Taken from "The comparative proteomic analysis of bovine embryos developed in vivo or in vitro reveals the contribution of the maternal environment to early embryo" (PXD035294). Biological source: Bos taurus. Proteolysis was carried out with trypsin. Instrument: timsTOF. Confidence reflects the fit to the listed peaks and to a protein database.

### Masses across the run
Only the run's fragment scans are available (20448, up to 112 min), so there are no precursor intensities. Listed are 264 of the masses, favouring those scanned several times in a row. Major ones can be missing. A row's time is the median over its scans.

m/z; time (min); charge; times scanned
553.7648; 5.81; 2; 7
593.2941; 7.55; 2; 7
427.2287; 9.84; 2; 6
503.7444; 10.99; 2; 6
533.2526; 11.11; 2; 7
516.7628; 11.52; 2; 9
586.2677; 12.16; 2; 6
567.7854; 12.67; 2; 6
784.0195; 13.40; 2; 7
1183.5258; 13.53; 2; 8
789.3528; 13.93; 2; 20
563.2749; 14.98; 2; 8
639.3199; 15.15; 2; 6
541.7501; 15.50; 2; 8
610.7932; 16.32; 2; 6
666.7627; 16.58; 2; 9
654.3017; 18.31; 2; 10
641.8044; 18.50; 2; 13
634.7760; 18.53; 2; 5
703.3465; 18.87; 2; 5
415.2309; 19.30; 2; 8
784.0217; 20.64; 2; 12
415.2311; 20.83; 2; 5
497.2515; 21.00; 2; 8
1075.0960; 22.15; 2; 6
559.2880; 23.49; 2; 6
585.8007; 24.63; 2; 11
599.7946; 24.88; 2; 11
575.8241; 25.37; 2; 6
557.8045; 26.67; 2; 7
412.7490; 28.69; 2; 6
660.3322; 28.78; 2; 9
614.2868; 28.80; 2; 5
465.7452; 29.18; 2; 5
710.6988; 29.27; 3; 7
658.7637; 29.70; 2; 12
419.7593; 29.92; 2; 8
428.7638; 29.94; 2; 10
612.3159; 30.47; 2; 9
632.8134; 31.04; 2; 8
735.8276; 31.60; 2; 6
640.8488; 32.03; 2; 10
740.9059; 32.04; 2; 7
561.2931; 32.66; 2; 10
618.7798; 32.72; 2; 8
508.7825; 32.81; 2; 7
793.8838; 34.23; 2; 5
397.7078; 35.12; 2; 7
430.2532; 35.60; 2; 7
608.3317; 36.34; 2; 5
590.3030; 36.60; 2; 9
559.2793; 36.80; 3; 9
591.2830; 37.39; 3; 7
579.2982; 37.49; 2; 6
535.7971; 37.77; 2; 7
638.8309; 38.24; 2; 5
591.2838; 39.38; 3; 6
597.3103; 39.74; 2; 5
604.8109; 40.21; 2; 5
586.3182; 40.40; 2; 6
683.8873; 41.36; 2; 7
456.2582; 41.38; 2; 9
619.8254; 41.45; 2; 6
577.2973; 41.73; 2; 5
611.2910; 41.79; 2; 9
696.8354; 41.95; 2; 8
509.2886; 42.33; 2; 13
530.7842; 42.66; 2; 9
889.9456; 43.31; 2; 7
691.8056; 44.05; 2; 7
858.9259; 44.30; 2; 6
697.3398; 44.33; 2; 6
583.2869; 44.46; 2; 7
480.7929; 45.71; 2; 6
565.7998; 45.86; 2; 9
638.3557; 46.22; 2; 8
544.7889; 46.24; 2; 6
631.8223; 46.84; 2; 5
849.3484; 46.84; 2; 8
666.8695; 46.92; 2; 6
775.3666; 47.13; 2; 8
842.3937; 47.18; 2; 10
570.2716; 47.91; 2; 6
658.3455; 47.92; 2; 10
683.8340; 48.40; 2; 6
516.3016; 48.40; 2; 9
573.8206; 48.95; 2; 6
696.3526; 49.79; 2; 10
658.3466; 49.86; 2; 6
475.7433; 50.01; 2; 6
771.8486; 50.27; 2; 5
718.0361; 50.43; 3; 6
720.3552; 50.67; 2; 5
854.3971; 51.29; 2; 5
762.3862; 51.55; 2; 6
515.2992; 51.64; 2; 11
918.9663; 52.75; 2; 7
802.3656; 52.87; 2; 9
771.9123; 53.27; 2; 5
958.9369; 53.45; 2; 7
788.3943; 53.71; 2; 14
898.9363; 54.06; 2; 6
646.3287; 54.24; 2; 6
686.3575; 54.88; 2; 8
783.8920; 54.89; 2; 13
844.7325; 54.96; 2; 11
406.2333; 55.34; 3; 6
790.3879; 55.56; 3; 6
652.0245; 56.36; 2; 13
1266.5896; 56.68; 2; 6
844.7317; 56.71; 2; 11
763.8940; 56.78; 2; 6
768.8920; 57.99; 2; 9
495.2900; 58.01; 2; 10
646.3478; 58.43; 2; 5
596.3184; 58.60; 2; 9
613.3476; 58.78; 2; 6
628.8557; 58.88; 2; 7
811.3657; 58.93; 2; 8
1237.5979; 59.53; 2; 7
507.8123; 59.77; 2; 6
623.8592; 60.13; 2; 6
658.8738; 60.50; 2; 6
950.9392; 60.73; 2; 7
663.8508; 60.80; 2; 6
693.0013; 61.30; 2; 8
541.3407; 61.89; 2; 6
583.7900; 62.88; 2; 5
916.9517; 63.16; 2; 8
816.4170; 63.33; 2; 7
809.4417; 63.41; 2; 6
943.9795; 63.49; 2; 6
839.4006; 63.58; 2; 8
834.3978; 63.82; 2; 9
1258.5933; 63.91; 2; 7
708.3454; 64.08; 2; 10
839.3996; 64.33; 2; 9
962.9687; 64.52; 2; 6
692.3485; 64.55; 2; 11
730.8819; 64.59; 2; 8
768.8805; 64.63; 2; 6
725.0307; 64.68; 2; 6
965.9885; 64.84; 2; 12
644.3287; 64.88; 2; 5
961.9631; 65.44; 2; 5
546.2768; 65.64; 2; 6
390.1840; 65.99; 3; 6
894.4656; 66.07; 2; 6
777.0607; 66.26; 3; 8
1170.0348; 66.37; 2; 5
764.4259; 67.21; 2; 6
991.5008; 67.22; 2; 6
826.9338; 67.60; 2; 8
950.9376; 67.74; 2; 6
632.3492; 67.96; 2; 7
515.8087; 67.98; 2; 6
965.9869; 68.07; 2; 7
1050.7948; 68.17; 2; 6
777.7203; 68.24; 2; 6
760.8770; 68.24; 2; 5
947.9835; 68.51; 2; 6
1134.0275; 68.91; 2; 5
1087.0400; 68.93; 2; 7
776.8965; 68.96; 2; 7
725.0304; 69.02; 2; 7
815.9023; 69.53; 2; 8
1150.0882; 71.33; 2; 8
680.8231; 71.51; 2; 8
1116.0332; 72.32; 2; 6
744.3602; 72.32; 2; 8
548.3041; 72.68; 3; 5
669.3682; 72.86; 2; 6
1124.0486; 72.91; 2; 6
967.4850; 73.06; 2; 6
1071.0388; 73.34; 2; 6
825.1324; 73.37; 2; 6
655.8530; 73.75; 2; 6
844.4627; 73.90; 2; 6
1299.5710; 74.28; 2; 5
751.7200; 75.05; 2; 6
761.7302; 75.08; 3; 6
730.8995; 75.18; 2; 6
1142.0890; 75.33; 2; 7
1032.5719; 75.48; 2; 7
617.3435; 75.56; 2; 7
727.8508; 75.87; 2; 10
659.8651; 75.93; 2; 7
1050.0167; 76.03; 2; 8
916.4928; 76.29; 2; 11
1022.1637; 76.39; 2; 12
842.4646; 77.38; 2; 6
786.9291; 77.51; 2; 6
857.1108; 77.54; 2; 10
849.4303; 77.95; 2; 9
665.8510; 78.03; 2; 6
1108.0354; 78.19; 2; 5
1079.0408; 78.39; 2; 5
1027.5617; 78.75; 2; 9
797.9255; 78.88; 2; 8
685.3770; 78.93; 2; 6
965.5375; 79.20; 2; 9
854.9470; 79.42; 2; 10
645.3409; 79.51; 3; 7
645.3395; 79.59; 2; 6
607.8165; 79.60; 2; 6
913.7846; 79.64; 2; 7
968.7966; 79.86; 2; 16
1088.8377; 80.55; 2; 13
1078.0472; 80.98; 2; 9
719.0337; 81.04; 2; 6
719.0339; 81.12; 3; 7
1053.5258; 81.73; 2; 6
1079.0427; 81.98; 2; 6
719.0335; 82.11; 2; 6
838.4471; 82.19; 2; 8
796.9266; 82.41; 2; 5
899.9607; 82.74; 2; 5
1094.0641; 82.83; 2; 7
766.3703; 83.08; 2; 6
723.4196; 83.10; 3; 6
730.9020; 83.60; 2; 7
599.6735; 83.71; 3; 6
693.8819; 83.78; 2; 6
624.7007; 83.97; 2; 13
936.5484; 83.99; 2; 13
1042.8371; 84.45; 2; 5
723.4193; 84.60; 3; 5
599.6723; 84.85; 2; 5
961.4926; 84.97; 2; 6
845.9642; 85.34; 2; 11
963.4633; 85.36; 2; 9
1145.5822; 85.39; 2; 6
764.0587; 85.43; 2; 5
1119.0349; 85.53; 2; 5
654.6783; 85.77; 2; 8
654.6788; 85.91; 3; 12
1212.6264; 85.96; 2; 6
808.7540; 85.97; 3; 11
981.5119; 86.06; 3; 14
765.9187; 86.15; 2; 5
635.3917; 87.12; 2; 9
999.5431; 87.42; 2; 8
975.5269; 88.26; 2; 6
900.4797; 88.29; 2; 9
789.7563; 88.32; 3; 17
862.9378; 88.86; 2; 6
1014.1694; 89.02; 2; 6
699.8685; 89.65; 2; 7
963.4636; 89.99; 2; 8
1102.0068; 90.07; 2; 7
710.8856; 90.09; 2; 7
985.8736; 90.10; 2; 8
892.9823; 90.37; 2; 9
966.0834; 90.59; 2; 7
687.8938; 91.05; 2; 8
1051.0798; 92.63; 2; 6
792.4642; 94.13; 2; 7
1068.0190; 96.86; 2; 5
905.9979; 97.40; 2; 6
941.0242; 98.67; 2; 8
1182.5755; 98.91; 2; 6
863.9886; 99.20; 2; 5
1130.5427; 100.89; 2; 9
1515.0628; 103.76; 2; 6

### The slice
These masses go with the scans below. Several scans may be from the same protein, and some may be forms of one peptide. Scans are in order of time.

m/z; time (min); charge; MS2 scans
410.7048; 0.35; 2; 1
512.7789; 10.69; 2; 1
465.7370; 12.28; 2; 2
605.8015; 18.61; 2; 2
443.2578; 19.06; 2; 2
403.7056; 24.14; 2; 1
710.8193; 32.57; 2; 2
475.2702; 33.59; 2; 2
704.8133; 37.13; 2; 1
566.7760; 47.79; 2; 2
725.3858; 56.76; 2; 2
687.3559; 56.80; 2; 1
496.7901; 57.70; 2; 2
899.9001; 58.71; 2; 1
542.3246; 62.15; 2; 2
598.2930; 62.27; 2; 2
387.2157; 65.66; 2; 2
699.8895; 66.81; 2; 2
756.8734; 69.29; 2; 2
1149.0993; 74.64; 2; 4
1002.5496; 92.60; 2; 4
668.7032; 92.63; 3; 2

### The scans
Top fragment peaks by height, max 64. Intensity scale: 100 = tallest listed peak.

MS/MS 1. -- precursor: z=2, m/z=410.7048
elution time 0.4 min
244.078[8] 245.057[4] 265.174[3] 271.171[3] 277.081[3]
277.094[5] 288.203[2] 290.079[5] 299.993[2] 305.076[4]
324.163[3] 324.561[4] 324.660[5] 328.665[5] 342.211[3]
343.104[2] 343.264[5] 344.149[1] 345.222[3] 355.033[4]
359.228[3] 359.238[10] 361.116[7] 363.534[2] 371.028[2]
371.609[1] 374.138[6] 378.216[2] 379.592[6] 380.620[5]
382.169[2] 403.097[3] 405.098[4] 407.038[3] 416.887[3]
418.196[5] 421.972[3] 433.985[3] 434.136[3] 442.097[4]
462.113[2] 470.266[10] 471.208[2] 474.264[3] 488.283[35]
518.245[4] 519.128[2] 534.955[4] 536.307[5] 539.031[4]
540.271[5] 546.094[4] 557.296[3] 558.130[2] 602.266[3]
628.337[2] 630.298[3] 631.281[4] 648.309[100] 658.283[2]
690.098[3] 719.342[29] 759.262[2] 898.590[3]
Best candidate: TAC[Carbamidomethyl]EALR
ID confidence: fairly high, 90%
From: NACHT, LRR and PYD domains-containing protein 5 (NLRP5, Q647I9)
Fragment matches: 288.203 is y2 | 359.238 is y3 | 488.283 is y4 | 648.309 is y5 | 324.660 is y5++ | 719.342 is y6 | 271.171 is y2-NH3 | 342.211 is y3-NH3 | 470.266 is y4-H2O | 630.298 is y5-H2O | 631.281 is y5-NH3 | 290.079 is int. C[Carbamidomethyl]E | 343.104 is int. AC[Carbamidomethyl]E-H2O | 361.116 is int. AC[Carbamidomethyl]E

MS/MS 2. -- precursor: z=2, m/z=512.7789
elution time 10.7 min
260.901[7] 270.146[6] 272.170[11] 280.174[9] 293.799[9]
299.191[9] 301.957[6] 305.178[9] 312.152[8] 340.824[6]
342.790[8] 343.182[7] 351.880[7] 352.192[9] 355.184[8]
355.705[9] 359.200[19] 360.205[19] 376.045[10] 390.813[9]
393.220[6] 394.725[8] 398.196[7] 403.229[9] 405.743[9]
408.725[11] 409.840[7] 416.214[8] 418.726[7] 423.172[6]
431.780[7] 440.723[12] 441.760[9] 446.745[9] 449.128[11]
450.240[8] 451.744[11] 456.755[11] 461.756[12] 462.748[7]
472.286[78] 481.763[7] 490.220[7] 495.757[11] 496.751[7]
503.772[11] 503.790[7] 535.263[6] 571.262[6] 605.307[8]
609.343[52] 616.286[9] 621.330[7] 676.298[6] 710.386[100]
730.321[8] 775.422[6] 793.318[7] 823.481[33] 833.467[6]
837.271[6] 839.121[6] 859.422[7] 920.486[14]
Best candidate: NSLTHLSPR
ID confidence: high, 99%
From: Leucine rich repeat containing 15 (LRRC15, A0AAA9SWJ8)
Fragment matches: 272.170 is y2 | 359.200 is y3 | 472.286 is y4 | 609.343 is y5 | 305.178 is y5++ | 710.386 is y6 | 355.705 is y6++ | 823.481 is y7 | 416.214 is b4 | 446.745 is y8-H2O++ | 398.196 is b4-H2O | 535.263 is b5-H2O | 503.772 is parent-H2O++

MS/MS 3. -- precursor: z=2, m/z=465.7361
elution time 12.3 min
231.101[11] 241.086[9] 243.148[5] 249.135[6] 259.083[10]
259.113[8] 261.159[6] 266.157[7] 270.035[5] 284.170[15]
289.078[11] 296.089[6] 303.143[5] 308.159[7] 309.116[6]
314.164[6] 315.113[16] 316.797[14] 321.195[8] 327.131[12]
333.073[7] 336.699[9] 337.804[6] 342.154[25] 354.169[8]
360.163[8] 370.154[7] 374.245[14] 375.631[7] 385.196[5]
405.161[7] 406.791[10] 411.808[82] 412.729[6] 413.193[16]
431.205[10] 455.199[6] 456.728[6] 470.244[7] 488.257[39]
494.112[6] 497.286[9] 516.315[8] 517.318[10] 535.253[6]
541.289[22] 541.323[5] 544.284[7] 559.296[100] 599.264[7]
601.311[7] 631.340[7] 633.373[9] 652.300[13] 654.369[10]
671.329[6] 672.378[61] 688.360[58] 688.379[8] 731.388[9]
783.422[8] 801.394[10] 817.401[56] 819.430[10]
Best candidate: EELAGFHK
ID confidence: high, 99%
From: NADPH--cytochrome P450 reductase (POR, Q3SYT8)
Fragment matches: 284.170 is y2 | 488.257 is y4 | 559.296 is y5 | 672.378 is y6 | 456.728 is parent-H2O++ | 342.154 is int. GFH | 413.193 is int. AGFH

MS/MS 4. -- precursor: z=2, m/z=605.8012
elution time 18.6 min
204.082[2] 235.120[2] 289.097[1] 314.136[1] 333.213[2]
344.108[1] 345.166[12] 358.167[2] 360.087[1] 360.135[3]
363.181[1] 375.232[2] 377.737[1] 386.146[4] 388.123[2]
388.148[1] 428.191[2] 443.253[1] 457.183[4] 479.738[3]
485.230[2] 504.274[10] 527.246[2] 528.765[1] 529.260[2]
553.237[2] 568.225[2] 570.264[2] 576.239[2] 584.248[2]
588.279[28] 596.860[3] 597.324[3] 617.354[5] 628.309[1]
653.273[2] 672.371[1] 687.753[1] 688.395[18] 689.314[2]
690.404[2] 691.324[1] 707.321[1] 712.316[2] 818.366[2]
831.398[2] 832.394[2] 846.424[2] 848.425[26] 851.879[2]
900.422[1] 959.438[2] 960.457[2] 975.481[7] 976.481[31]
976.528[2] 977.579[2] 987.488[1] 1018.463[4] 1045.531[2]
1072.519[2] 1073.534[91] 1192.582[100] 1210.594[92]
Best candidate: HPQC[Carbamidomethyl]ALESLR
ID confidence: high, 99%
From: NACHT, LRR and PYD domains-containing protein 5 (NLRP5, Q647I9)
Fragment matches: 375.232 is y3 | 504.274 is y4 | 617.354 is y5 | 688.395 is y6 | 848.425 is y7 | 976.481 is y8 | 1073.534 is y9 | 235.120 is b2 | 707.321 is b6 | 831.398 is y7-NH3 | 479.738 is y8-H2O++ | 345.166 is b3-H2O | 689.314 is b6-H2O | 1018.463 is b9-H2O | 1210.594 is parent | 289.097 is int. QC[Carbamidomethyl] | 386.146 is int. PQC[Carbamidomethyl] | 457.183 is int. PQC[Carbamidomethyl]A | 570.264 is int. PQC[Carbamidomethyl]AL

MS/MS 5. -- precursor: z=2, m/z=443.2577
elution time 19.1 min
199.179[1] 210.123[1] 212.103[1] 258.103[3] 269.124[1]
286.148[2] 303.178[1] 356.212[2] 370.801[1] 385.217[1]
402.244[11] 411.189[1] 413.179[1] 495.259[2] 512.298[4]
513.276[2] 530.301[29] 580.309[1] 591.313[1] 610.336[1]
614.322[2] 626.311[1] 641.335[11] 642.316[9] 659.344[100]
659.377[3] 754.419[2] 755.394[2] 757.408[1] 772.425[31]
Best candidate: LLEQVQR
ID confidence: high, 99%
From: NACHT, LRR and PYD domains-containing protein 5 (NLRP5, Q647I9)
Fragment matches: 303.178 is y2 | 402.244 is y3 | 530.301 is y4 | 659.344 is y5 | 772.425 is y6 | 356.212 is b3 | 286.148 is y2-NH3 | 385.217 is y3-NH3 | 513.276 is y4-NH3 | 641.335 is y5-H2O | 642.316 is y5-NH3 | 754.419 is y6-H2O | 755.394 is y6-NH3 | 199.179 is a2

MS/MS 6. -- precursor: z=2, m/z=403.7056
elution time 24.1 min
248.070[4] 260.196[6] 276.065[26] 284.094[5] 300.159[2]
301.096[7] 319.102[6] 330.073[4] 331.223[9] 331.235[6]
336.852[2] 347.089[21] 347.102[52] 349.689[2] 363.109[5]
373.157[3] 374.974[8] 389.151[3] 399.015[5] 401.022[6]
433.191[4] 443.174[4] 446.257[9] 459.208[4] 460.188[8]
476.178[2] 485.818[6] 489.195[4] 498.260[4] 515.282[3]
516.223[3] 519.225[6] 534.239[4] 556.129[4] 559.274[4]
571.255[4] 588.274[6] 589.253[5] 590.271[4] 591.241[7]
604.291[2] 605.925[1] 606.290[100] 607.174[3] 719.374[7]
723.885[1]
Best candidate: SLC[Carbamidomethyl]DALK
ID confidence: high, 99%
From: NACHT, LRR and PYD domains-containing protein 5 (NLRP5, Q647I9)
Fragment matches: 260.196 is y2 | 331.235 is y3 | 446.257 is y4 | 606.290 is y5 | 719.374 is y6 | 476.178 is b4 | 588.274 is y5-H2O | 347.102 is int. C[Carbamidomethyl]DA | 460.188 is int. LC[Carbamidomethyl]DA

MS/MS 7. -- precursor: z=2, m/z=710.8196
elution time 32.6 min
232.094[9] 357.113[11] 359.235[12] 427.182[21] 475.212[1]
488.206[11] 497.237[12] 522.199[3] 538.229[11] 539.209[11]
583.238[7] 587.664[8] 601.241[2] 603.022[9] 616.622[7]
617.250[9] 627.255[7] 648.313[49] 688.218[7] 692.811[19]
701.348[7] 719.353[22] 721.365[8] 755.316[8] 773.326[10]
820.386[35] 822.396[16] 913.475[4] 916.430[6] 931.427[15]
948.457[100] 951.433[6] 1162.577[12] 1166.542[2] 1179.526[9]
Relative to scan 1, the neutral mass is about 600.23 Da heavier. Shared peaks include scan 1's y3, y5 and y6.
Best candidate: EEDVQTAC[Carbamidomethyl]EALR
ID confidence: fairly high, 90%
From: NACHT, LRR and PYD domains-containing protein 5 (NLRP5, Q647I9)
Fragment matches: 359.235 is y3 | 648.313 is y5 | 719.353 is y6 | 820.386 is y7 | 948.457 is y8 | 601.241 is b5 | 773.326 is b7 | 701.348 is y6-H2O | 931.427 is y8-NH3 | 583.238 is b5-H2O | 755.316 is b7-H2O

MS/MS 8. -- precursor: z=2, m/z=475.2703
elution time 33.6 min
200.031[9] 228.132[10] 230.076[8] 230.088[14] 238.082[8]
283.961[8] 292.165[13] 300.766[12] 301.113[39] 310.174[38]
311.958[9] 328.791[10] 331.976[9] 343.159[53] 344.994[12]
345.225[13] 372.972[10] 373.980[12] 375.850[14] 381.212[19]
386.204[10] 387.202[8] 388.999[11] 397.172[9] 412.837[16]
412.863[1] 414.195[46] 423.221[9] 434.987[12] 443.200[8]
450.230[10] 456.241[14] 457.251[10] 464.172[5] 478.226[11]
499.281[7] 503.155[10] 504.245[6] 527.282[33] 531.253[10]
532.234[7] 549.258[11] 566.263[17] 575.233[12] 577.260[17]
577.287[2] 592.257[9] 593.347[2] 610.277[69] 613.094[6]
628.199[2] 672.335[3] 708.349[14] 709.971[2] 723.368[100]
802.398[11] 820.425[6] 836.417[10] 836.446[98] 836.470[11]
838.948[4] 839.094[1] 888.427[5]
Best candidate: ILINDAYK
ID confidence: high, 99%
From: Mitochondrial inner membrane m-AAA protease component AFG3L2 (AFG3L2, Q2KJI7)
Fragment matches: 310.174 is y2 | 381.212 is y3 | 610.277 is y5 | 723.368 is y6 | 836.446 is y7 | 292.165 is y2-H2O | 478.226 is y4-H2O | 301.113 is int. NDA | 343.159 is int. IND | 414.195 is int. INDA | 456.241 is int. LIND | 464.172 is int. NDAY

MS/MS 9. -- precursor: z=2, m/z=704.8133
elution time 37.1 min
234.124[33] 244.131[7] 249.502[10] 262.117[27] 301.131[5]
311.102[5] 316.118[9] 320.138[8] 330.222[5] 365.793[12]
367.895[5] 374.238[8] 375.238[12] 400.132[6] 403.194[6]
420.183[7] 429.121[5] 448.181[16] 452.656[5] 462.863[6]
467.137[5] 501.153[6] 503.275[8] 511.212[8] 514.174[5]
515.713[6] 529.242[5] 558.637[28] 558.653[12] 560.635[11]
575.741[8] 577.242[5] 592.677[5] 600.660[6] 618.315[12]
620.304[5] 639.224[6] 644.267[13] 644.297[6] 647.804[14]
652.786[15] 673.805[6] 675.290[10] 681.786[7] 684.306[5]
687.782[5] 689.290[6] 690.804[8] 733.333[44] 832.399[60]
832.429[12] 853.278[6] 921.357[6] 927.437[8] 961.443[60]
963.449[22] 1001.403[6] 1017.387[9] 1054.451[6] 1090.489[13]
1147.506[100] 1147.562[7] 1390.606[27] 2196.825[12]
Best candidate: NFGEEVDDENLK
ID confidence: high, 99%
From: Polyadenylate-binding protein (PABPC4, F6RN21)
Fragment matches: 374.238 is y3 | 503.275 is y4 | 733.333 is y6 | 832.399 is y7 | 961.443 is y8 | 1090.489 is y9 | 1147.506 is y10 | 262.117 is b2 | 448.181 is b4 | 301.131 is b3-H2O | 234.124 is a2 | 420.183 is a4

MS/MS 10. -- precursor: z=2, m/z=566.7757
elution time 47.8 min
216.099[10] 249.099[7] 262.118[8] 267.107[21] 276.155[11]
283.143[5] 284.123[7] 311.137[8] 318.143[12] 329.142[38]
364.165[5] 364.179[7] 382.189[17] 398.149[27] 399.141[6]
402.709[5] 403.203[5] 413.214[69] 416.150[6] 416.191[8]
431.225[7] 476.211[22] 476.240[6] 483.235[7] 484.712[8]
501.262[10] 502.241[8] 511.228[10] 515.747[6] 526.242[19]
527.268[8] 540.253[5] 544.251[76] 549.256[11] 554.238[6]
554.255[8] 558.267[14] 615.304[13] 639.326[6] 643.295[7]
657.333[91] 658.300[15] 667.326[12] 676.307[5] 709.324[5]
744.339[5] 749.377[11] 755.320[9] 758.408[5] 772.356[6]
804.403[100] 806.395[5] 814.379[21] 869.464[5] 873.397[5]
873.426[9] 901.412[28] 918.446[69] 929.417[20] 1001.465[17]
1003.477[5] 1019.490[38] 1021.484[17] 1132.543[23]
Best candidate: [Acetyl]-ATNFLMHEK
ID confidence: high, 99%
From: Elongation factor 1-delta (EEF1D, A5D989)
Fragment matches: 276.155 is y2 | 413.214 is y3 | 544.251 is y4 | 657.333 is y5 | 804.403 is y6 | 402.709 is y6++ | 918.446 is y7 | 1019.490 is y8 | 329.142 is b3 | 476.211 is b4 | 526.242 is y4-H2O | 639.326 is y5-H2O | 901.412 is y7-NH3 | 1001.465 is y8-H2O | 311.137 is b3-H2O | 484.712 is b8-H2O++ | 558.267 is parent-NH3++ | 1132.543 is parent | 216.099 is int. TN | 249.099 is int. HE-H2O | 262.118 is int. NF | 267.107 is int. HE | 382.189 is int. LMH | 398.149 is int. MHE | 511.228 is int. LMHE

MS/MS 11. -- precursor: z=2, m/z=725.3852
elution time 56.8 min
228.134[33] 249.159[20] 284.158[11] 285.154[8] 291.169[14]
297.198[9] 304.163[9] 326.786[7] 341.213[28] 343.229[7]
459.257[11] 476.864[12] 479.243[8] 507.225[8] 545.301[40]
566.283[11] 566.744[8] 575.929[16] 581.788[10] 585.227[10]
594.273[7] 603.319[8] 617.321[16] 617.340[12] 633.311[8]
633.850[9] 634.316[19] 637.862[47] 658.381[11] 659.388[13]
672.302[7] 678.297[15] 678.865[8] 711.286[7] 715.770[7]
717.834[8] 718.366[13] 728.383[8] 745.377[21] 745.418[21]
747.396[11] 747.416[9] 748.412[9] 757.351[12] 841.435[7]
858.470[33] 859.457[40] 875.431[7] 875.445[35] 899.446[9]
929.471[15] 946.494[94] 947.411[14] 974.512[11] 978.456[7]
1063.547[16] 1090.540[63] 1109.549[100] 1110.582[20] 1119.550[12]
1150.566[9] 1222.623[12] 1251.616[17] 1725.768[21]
Best candidate: INIYSNSIEAVAR
ID confidence: high, 99%
From: Phospholipid-transporting ATPase (ATP11C, F1N3G6)
Fragment matches: 545.301 is y5 | 658.381 is y6 | 745.418 is y7 | 859.457 is y8 | 946.494 is y9 | 1109.549 is y10 | 1222.623 is y11 | 228.134 is b2 | 341.213 is b3 | 728.383 is y7-NH3 | 841.435 is y8-H2O | 929.471 is y9-NH3 | 603.319 is y11-NH3++
Likely also present: SLTEYLQNVEQK [z=2] - 594.273 is b5 | 617.321 is y5 | 745.377 is y6 | 1150.566 is y9 | 1251.616 is y10

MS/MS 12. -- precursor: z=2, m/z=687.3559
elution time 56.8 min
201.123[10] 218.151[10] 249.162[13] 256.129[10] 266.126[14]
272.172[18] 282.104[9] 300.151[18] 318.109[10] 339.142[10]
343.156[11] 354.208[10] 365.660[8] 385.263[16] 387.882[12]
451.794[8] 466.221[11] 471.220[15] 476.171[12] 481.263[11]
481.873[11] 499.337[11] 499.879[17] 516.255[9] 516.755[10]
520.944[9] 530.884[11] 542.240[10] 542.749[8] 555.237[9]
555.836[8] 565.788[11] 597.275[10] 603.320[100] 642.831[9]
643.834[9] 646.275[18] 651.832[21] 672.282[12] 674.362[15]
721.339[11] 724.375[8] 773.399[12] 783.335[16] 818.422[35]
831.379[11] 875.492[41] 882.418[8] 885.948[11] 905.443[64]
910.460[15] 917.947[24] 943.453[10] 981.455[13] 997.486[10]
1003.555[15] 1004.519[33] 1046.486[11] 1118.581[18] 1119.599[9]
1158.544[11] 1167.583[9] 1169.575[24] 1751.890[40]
Best candidate: APSDGAYDVILPR
ID confidence: high, 99%
From: G-protein coupled receptor family C group 5 member C (GPRC5C, Q2YDG0)
Fragment matches: 272.172 is y2 | 385.263 is y3 | 875.492 is y7 | 1003.555 is y9 | 1118.581 is y10 | 603.320 is y11++ | 651.832 is y12++ | 256.129 is b3 | 642.831 is y12-H2O++
Likely also present: LDAAM[Oxidation]AGHIYVSGSAPSFPR [z=3] - 674.362 is y6 | 905.443 is y9 | 1004.519 is y10 | 1167.583 is y11

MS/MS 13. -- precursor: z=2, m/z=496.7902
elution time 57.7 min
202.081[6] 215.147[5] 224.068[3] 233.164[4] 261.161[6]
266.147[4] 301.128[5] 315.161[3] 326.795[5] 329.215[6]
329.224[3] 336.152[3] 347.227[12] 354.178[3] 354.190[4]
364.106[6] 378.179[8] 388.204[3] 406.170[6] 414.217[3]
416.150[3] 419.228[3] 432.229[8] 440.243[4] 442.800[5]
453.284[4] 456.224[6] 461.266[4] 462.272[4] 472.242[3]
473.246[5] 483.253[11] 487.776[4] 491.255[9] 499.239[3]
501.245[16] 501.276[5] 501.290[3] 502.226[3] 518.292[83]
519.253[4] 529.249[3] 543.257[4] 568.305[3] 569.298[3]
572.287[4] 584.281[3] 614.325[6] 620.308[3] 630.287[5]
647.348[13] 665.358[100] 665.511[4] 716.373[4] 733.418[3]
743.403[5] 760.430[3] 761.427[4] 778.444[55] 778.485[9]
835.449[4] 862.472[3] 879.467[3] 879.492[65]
Best candidate: LTLFGNSLK
ID confidence: high, 99%
From: Leucine rich repeat containing 15 (LRRC15, A0AAA9SWJ8)
Fragment matches: 347.227 is y3 | 461.266 is y4 | 518.292 is y5 | 665.358 is y6 | 778.444 is y7 | 879.492 is y8 | 440.243 is y8++ | 329.215 is y3-H2O | 647.348 is y6-H2O | 760.430 is y7-H2O | 761.427 is y7-NH3 | 862.472 is y8-NH3 | 487.776 is parent-H2O++ | 202.081 is int. NS | 233.164 is int. LF-CO | 261.161 is int. LF | 406.170 is int. FGNS | 419.228 is int. TLFG

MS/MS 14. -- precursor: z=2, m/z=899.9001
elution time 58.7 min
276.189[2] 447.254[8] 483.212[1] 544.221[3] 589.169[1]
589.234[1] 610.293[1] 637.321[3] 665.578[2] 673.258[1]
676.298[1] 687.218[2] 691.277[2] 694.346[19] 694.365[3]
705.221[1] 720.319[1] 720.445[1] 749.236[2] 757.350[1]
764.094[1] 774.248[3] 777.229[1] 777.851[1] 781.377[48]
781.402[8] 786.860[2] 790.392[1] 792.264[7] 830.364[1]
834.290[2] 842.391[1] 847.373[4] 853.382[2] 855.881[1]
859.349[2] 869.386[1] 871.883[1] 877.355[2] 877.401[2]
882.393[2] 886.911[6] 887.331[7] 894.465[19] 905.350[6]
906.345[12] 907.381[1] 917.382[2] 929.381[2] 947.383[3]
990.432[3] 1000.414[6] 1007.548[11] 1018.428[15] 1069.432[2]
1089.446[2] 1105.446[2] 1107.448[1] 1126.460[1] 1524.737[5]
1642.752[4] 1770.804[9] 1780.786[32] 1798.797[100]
Best candidate: SC[Carbamidomethyl]PNC[Carbamidomethyl]RRSSM[Oxidation]KPGFV
ID confidence: low, 60%
From: 43 kDa receptor-associated protein of the synapse (RAPSN, E1BJL1), if the peptide is right
Fragment matches: 694.365 is y6 | 781.402 is y7 | 1018.428 is b8 | 1105.446 is b9 | 1000.414 is b8-H2O | 544.221 is b9-H2O++ | 990.432 is a8

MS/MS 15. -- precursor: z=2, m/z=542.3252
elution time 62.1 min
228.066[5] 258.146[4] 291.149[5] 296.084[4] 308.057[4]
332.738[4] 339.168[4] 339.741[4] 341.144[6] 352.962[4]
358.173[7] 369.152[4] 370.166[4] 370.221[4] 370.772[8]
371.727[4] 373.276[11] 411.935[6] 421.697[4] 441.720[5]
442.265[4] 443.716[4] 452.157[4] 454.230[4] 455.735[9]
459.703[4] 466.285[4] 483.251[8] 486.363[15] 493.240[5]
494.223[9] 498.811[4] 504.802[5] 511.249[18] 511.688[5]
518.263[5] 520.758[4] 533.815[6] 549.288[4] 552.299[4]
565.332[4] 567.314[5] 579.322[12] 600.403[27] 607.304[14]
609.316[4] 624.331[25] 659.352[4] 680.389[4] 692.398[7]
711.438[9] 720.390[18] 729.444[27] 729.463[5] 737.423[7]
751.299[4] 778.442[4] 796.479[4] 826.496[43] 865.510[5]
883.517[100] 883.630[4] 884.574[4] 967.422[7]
Best candidate: SLGPENLLLK
ID confidence: high, 99%
From: Phospholipid-transporting ATPase (ATP11C, F1N3G6)
Fragment matches: 373.276 is y3 | 486.363 is y4 | 600.403 is y5 | 729.444 is y6 | 826.496 is y7 | 883.517 is y8 | 442.265 is y8++ | 498.811 is y9++ | 258.146 is b3 | 711.438 is y6-H2O | 865.510 is y8-H2O | 533.815 is parent-NH3++ | 341.144 is int. PEN | 454.230 is int. PENL | 680.389 is int. PENLLL

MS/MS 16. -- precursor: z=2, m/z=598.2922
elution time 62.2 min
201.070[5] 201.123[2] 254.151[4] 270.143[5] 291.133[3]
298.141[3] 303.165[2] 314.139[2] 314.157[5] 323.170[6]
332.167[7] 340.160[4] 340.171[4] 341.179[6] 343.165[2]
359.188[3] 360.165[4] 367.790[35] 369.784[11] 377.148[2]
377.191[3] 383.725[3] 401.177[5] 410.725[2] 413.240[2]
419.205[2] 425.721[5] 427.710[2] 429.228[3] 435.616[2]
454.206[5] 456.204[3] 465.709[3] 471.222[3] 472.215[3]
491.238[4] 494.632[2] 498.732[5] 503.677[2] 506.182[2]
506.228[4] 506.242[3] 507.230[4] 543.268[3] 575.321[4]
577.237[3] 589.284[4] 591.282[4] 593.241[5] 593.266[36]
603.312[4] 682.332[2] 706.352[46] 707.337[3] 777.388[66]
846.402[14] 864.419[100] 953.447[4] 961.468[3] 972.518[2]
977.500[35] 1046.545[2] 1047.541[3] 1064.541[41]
Best candidate: MSLSALSEMAR
ID confidence: high, 99%
From: NACHT, LRR and PYD domains-containing protein 5 (NLRP5, Q647I9)
Fragment matches: 377.191 is y3 | 506.242 is y4 | 593.266 is y5 | 706.352 is y6 | 777.388 is y7 | 864.419 is y8 | 977.500 is y9 | 1064.541 is y10 | 332.167 is b3 | 603.312 is b6 | 360.165 is y3-NH3 | 846.402 is y8-H2O | 1046.545 is y10-H2O | 201.070 is b2-H2O | 314.157 is b3-H2O | 401.177 is b4-H2O | 472.215 is b5-H2O | 575.321 is a6 | 589.284 is parent-H2O++ | 201.123 is int. SL | 359.188 is int. SLSA | 1047.541 is y10-H2O M+1

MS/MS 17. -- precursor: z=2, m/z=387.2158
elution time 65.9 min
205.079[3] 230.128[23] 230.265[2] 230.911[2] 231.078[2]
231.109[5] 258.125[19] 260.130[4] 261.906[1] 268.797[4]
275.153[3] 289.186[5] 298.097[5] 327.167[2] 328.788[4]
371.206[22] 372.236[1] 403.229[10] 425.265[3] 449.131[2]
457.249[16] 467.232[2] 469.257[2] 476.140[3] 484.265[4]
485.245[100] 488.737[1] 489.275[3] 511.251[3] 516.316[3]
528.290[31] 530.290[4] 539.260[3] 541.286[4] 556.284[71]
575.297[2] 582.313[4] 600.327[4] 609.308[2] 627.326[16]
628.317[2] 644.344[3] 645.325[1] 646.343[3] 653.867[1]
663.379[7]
Best candidate: RQEAAAK
ID confidence: medium, 70%
From: Chromodomain-helicase-DNA-binding protein 1-like (CHD1L, Q3B7N1), if the peptide is right
Fragment matches: 289.186 is y3 | 489.275 is y5 | 485.245 is b4 | 556.284 is b5 | 627.326 is b6 | 467.232 is b4-H2O | 539.260 is b5-NH3 | 609.308 is b6-H2O | 457.249 is a4 | 528.290 is a5

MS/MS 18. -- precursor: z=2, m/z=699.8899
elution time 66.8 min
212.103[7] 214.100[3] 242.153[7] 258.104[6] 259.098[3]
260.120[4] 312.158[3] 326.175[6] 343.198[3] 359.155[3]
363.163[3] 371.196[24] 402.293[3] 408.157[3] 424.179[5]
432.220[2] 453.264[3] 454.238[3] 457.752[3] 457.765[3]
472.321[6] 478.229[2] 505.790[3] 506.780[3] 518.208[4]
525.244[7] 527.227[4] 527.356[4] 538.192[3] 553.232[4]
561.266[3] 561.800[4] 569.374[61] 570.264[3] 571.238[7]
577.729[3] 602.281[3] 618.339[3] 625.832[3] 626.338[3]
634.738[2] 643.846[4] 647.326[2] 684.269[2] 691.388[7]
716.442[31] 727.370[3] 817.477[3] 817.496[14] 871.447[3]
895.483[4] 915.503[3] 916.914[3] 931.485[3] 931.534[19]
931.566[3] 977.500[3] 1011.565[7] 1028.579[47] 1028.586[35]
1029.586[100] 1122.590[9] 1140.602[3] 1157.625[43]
Best candidate: IQEPNTFPAILR
ID confidence: high, 99%
From: N-acetylglucosamine-6-sulfatase (GNS, Q1LZH9)
Fragment matches: 472.321 is y4 | 569.374 is y5 | 716.442 is y6 | 817.496 is y7 | 931.534 is y8 | 1028.586 is y9 | 1157.625 is y10 | 242.153 is b2 | 371.196 is b3 | 457.752 is y8-NH3++ | 1011.565 is y9-NH3 | 505.790 is y9-H2O++ | 1140.602 is y10-NH3 | 343.198 is a3 | 212.103 is int. PN | 363.163 is int. NTF

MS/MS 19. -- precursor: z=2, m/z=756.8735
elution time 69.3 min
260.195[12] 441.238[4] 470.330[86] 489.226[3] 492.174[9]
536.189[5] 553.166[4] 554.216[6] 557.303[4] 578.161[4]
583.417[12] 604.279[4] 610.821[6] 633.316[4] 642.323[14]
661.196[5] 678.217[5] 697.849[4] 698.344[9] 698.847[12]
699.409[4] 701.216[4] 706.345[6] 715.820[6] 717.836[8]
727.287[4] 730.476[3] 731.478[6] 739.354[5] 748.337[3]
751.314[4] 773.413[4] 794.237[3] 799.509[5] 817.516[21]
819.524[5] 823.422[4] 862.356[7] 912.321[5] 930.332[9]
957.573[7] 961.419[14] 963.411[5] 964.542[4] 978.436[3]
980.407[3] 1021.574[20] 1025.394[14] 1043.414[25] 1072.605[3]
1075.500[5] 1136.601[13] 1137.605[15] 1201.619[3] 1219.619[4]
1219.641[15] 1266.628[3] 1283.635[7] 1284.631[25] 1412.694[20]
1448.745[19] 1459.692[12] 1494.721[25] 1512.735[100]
Best candidate: TQM[Oxidation]DGM[Oxidation]SFLPILK
ID confidence: high, 99%
From: N-acetylglucosamine-6-sulfatase (GNS, Q1LZH9)
Fragment matches: 260.195 is y2 | 470.330 is y4 | 583.417 is y5 | 730.476 is y6 | 817.516 is y7 | 964.542 is y8 | 1021.574 is y9 | 1136.601 is y10 | 1283.635 is y11 | 642.323 is y11++ | 706.345 is y12++ | 492.174 is b4 | 930.332 is b8 | 1043.414 is b9 | 799.509 is y7-H2O | 957.573 is y9-CH4SO | 1072.605 is y10-CH4SO | 1219.641 is y11-CH4SO | 633.316 is y11-H2O++ | 678.217 is b6-H2O | 912.321 is b8-H2O | 1025.394 is b9-H2O | 1512.735 is parent | 1137.605 is y10 M+1

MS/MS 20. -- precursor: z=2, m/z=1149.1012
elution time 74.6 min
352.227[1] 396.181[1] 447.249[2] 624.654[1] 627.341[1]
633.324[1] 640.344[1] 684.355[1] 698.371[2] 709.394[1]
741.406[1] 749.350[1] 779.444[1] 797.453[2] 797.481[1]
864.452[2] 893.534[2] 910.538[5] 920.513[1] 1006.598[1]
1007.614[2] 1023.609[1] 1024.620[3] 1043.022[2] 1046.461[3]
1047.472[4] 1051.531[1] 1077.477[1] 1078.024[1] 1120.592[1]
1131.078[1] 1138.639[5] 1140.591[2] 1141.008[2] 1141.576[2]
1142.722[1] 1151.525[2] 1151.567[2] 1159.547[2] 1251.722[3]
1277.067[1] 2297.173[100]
Best candidate: LVGQGATAVLLDLPNSDGETQAK
ID confidence: fairly high, 90%
From: 3-hydroxyacyl-CoA dehydrogenase type-2 (HSD17B10, O02691)
Fragment matches: 447.249 is y4 | 633.324 is y6 | 1046.461 is y10 | 1159.547 is y11 | 1043.022 is y21++ | 627.341 is b7 | 698.371 is b8 | 797.453 is b9 | 910.538 is b10 | 1023.609 is b11 | 1138.639 is b12 | 1251.722 is b13 | 779.444 is b9-H2O | 1006.598 is b11-NH3 | 1140.591 is parent-NH3++ | 2297.173 is parent | 1047.472 is y10 M+1

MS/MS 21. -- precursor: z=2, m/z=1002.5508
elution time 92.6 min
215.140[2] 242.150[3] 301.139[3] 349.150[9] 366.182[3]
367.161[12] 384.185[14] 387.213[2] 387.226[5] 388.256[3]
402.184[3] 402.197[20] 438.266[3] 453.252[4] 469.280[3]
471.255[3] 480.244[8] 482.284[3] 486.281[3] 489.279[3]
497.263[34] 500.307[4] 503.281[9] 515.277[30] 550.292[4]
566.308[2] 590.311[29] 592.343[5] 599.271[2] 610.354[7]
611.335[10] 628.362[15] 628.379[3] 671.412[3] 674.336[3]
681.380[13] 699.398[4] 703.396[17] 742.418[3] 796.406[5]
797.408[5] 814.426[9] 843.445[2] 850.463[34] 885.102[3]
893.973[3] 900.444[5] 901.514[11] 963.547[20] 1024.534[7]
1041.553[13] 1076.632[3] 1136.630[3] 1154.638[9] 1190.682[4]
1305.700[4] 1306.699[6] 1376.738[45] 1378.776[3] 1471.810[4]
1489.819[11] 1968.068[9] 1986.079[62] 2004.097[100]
Best candidate: QATTIIADNIIFLSDQIK
ID confidence: high, 99%
From: Single-stranded DNA-binding protein, mitochondrial (SSBP1, A0AAA9SBD1)
Fragment matches: 388.256 is y3 | 503.281 is y4 | 590.311 is y5 | 703.396 is y6 | 850.463 is y7 | 963.547 is y8 | 1076.632 is y9 | 1190.682 is y10 | 1305.700 is y11 | 1376.738 is y12 | 1489.819 is y13 | 402.197 is b4 | 515.277 is b5 | 628.362 is b6 | 699.398 is b7 | 814.426 is b8 | 1041.553 is b10 | 1154.638 is b11 | 1471.810 is y13-H2O | 384.185 is b4-H2O | 610.354 is b6-H2O | 611.335 is b6-NH3 | 797.408 is b8-NH3 | 1024.534 is b10-NH3 | 1136.630 is b11-H2O | 2004.097 is parent | 215.140 is int. TI | 242.150 is int. QI | 1306.699 is y11 M+1

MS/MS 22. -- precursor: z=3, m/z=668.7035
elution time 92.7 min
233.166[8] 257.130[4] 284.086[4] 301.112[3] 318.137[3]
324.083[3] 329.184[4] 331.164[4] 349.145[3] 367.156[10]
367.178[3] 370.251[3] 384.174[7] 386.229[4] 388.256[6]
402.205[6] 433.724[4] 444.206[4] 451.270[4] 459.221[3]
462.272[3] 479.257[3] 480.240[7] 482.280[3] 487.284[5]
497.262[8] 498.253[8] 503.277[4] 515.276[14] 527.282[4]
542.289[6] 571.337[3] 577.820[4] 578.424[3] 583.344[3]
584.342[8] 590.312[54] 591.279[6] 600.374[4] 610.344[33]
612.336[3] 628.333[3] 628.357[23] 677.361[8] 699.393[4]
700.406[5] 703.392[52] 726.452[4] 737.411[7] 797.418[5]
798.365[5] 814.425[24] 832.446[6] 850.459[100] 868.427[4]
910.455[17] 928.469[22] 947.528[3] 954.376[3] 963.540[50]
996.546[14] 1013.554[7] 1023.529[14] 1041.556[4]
The same neutral mass as scan 21, in a different charge state and at about the same time. Shared peaks include that scan's b8, b10, y3, y4, y5, y6, y7 and y8.
Best candidate: QATTIIADNIIFLSDQIK
ID confidence: high, 99%
From: Single-stranded DNA-binding protein, mitochondrial (SSBP1, A0AAA9SBD1)
Fragment matches: 388.256 is y3 | 503.277 is y4 | 590.312 is y5 | 703.392 is y6 | 850.459 is y7 | 963.540 is y8 | 482.280 is y8++ | 402.205 is b4 | 515.276 is b5 | 628.357 is b6 | 699.393 is b7 | 814.425 is b8 | 928.469 is b9 | 1041.556 is b10 | 832.446 is y7-H2O | 497.262 is b5-H2O | 498.253 is b5-NH3 | 610.344 is b6-H2O | 797.418 is b8-NH3 | 910.455 is b9-H2O | 1023.529 is b10-H2O | 487.284 is a5 | 1013.554 is a10 | 301.112 is int. ADN | 444.206 is int. LSDQ

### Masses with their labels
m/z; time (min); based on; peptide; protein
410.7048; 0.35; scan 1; TAC[Carbamidomethyl]EALR; NLRP5
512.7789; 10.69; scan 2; NSLTHLSPR; LRRC15
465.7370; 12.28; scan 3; EELAGFHK; POR
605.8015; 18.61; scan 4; HPQC[Carbamidomethyl]ALESLR; NLRP5
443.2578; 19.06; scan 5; LLEQVQR; NLRP5
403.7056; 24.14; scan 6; SLC[Carbamidomethyl]DALK; NLRP5
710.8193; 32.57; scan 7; EEDVQTAC[Carbamidomethyl]EALR; NLRP5
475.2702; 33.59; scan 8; ILINDAYK; AFG3L2
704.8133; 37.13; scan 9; NFGEEVDDENLK; PABPC4
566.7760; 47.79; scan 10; [Acetyl]-ATNFLMHEK; EEF1D
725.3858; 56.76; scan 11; INIYSNSIEAVAR; ATP11C
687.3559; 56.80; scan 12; APSDGAYDVILPR; GPRC5C
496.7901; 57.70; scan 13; LTLFGNSLK; LRRC15
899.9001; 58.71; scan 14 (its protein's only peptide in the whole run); SC[Carbamidomethyl]PNC[Carbamidomethyl]RRSSM[Oxidation]KPGFV (uncertain); RAPSN, if the peptide is right (rests on one peptide)
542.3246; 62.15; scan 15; SLGPENLLLK; ATP11C
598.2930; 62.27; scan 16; MSLSALSEMAR; NLRP5
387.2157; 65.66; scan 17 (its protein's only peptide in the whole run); RQEAAAK (uncertain); CHD1L, if the peptide is right (rests on one peptide)
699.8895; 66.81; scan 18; IQEPNTFPAILR; GNS
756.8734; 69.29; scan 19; TQM[Oxidation]DGM[Oxidation]SFLPILK; GNS
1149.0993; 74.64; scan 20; LVGQGATAVLLDLPNSDGETQAK; HSD17B10
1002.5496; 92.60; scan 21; QATTIIADNIIFLSDQIK; SSBP1
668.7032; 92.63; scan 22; QATTIIADNIIFLSDQIK; SSBP1

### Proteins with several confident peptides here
- Scans 1, 4, 5, 6, 7 and 16: 6 peptides of NACHT, LRR and PYD domains-containing protein 5 (NLRP5, Q647I9). These scans cover residues 82-92, 750-771, 812-818 and 1068-1074 of its 1098 residues.
- Scans 2 and 13: 2 peptides of Leucine rich repeat containing 15 (LRRC15, A0AAA9SWJ8). These scans cover residues 296-304 and 387-395 of its 697 residues.
- Scans 11 and 15: 2 peptides of Phospholipid-transporting ATPase (ATP11C, F1N3G6). These scans cover residues 228-250 of its 1119 residues.
- Scans 18 and 19: 2 peptides of N-acetylglucosamine-6-sulfatase (GNS, Q1LZH9). These scans cover residues 134-145 and 397-409 of its 560 residues.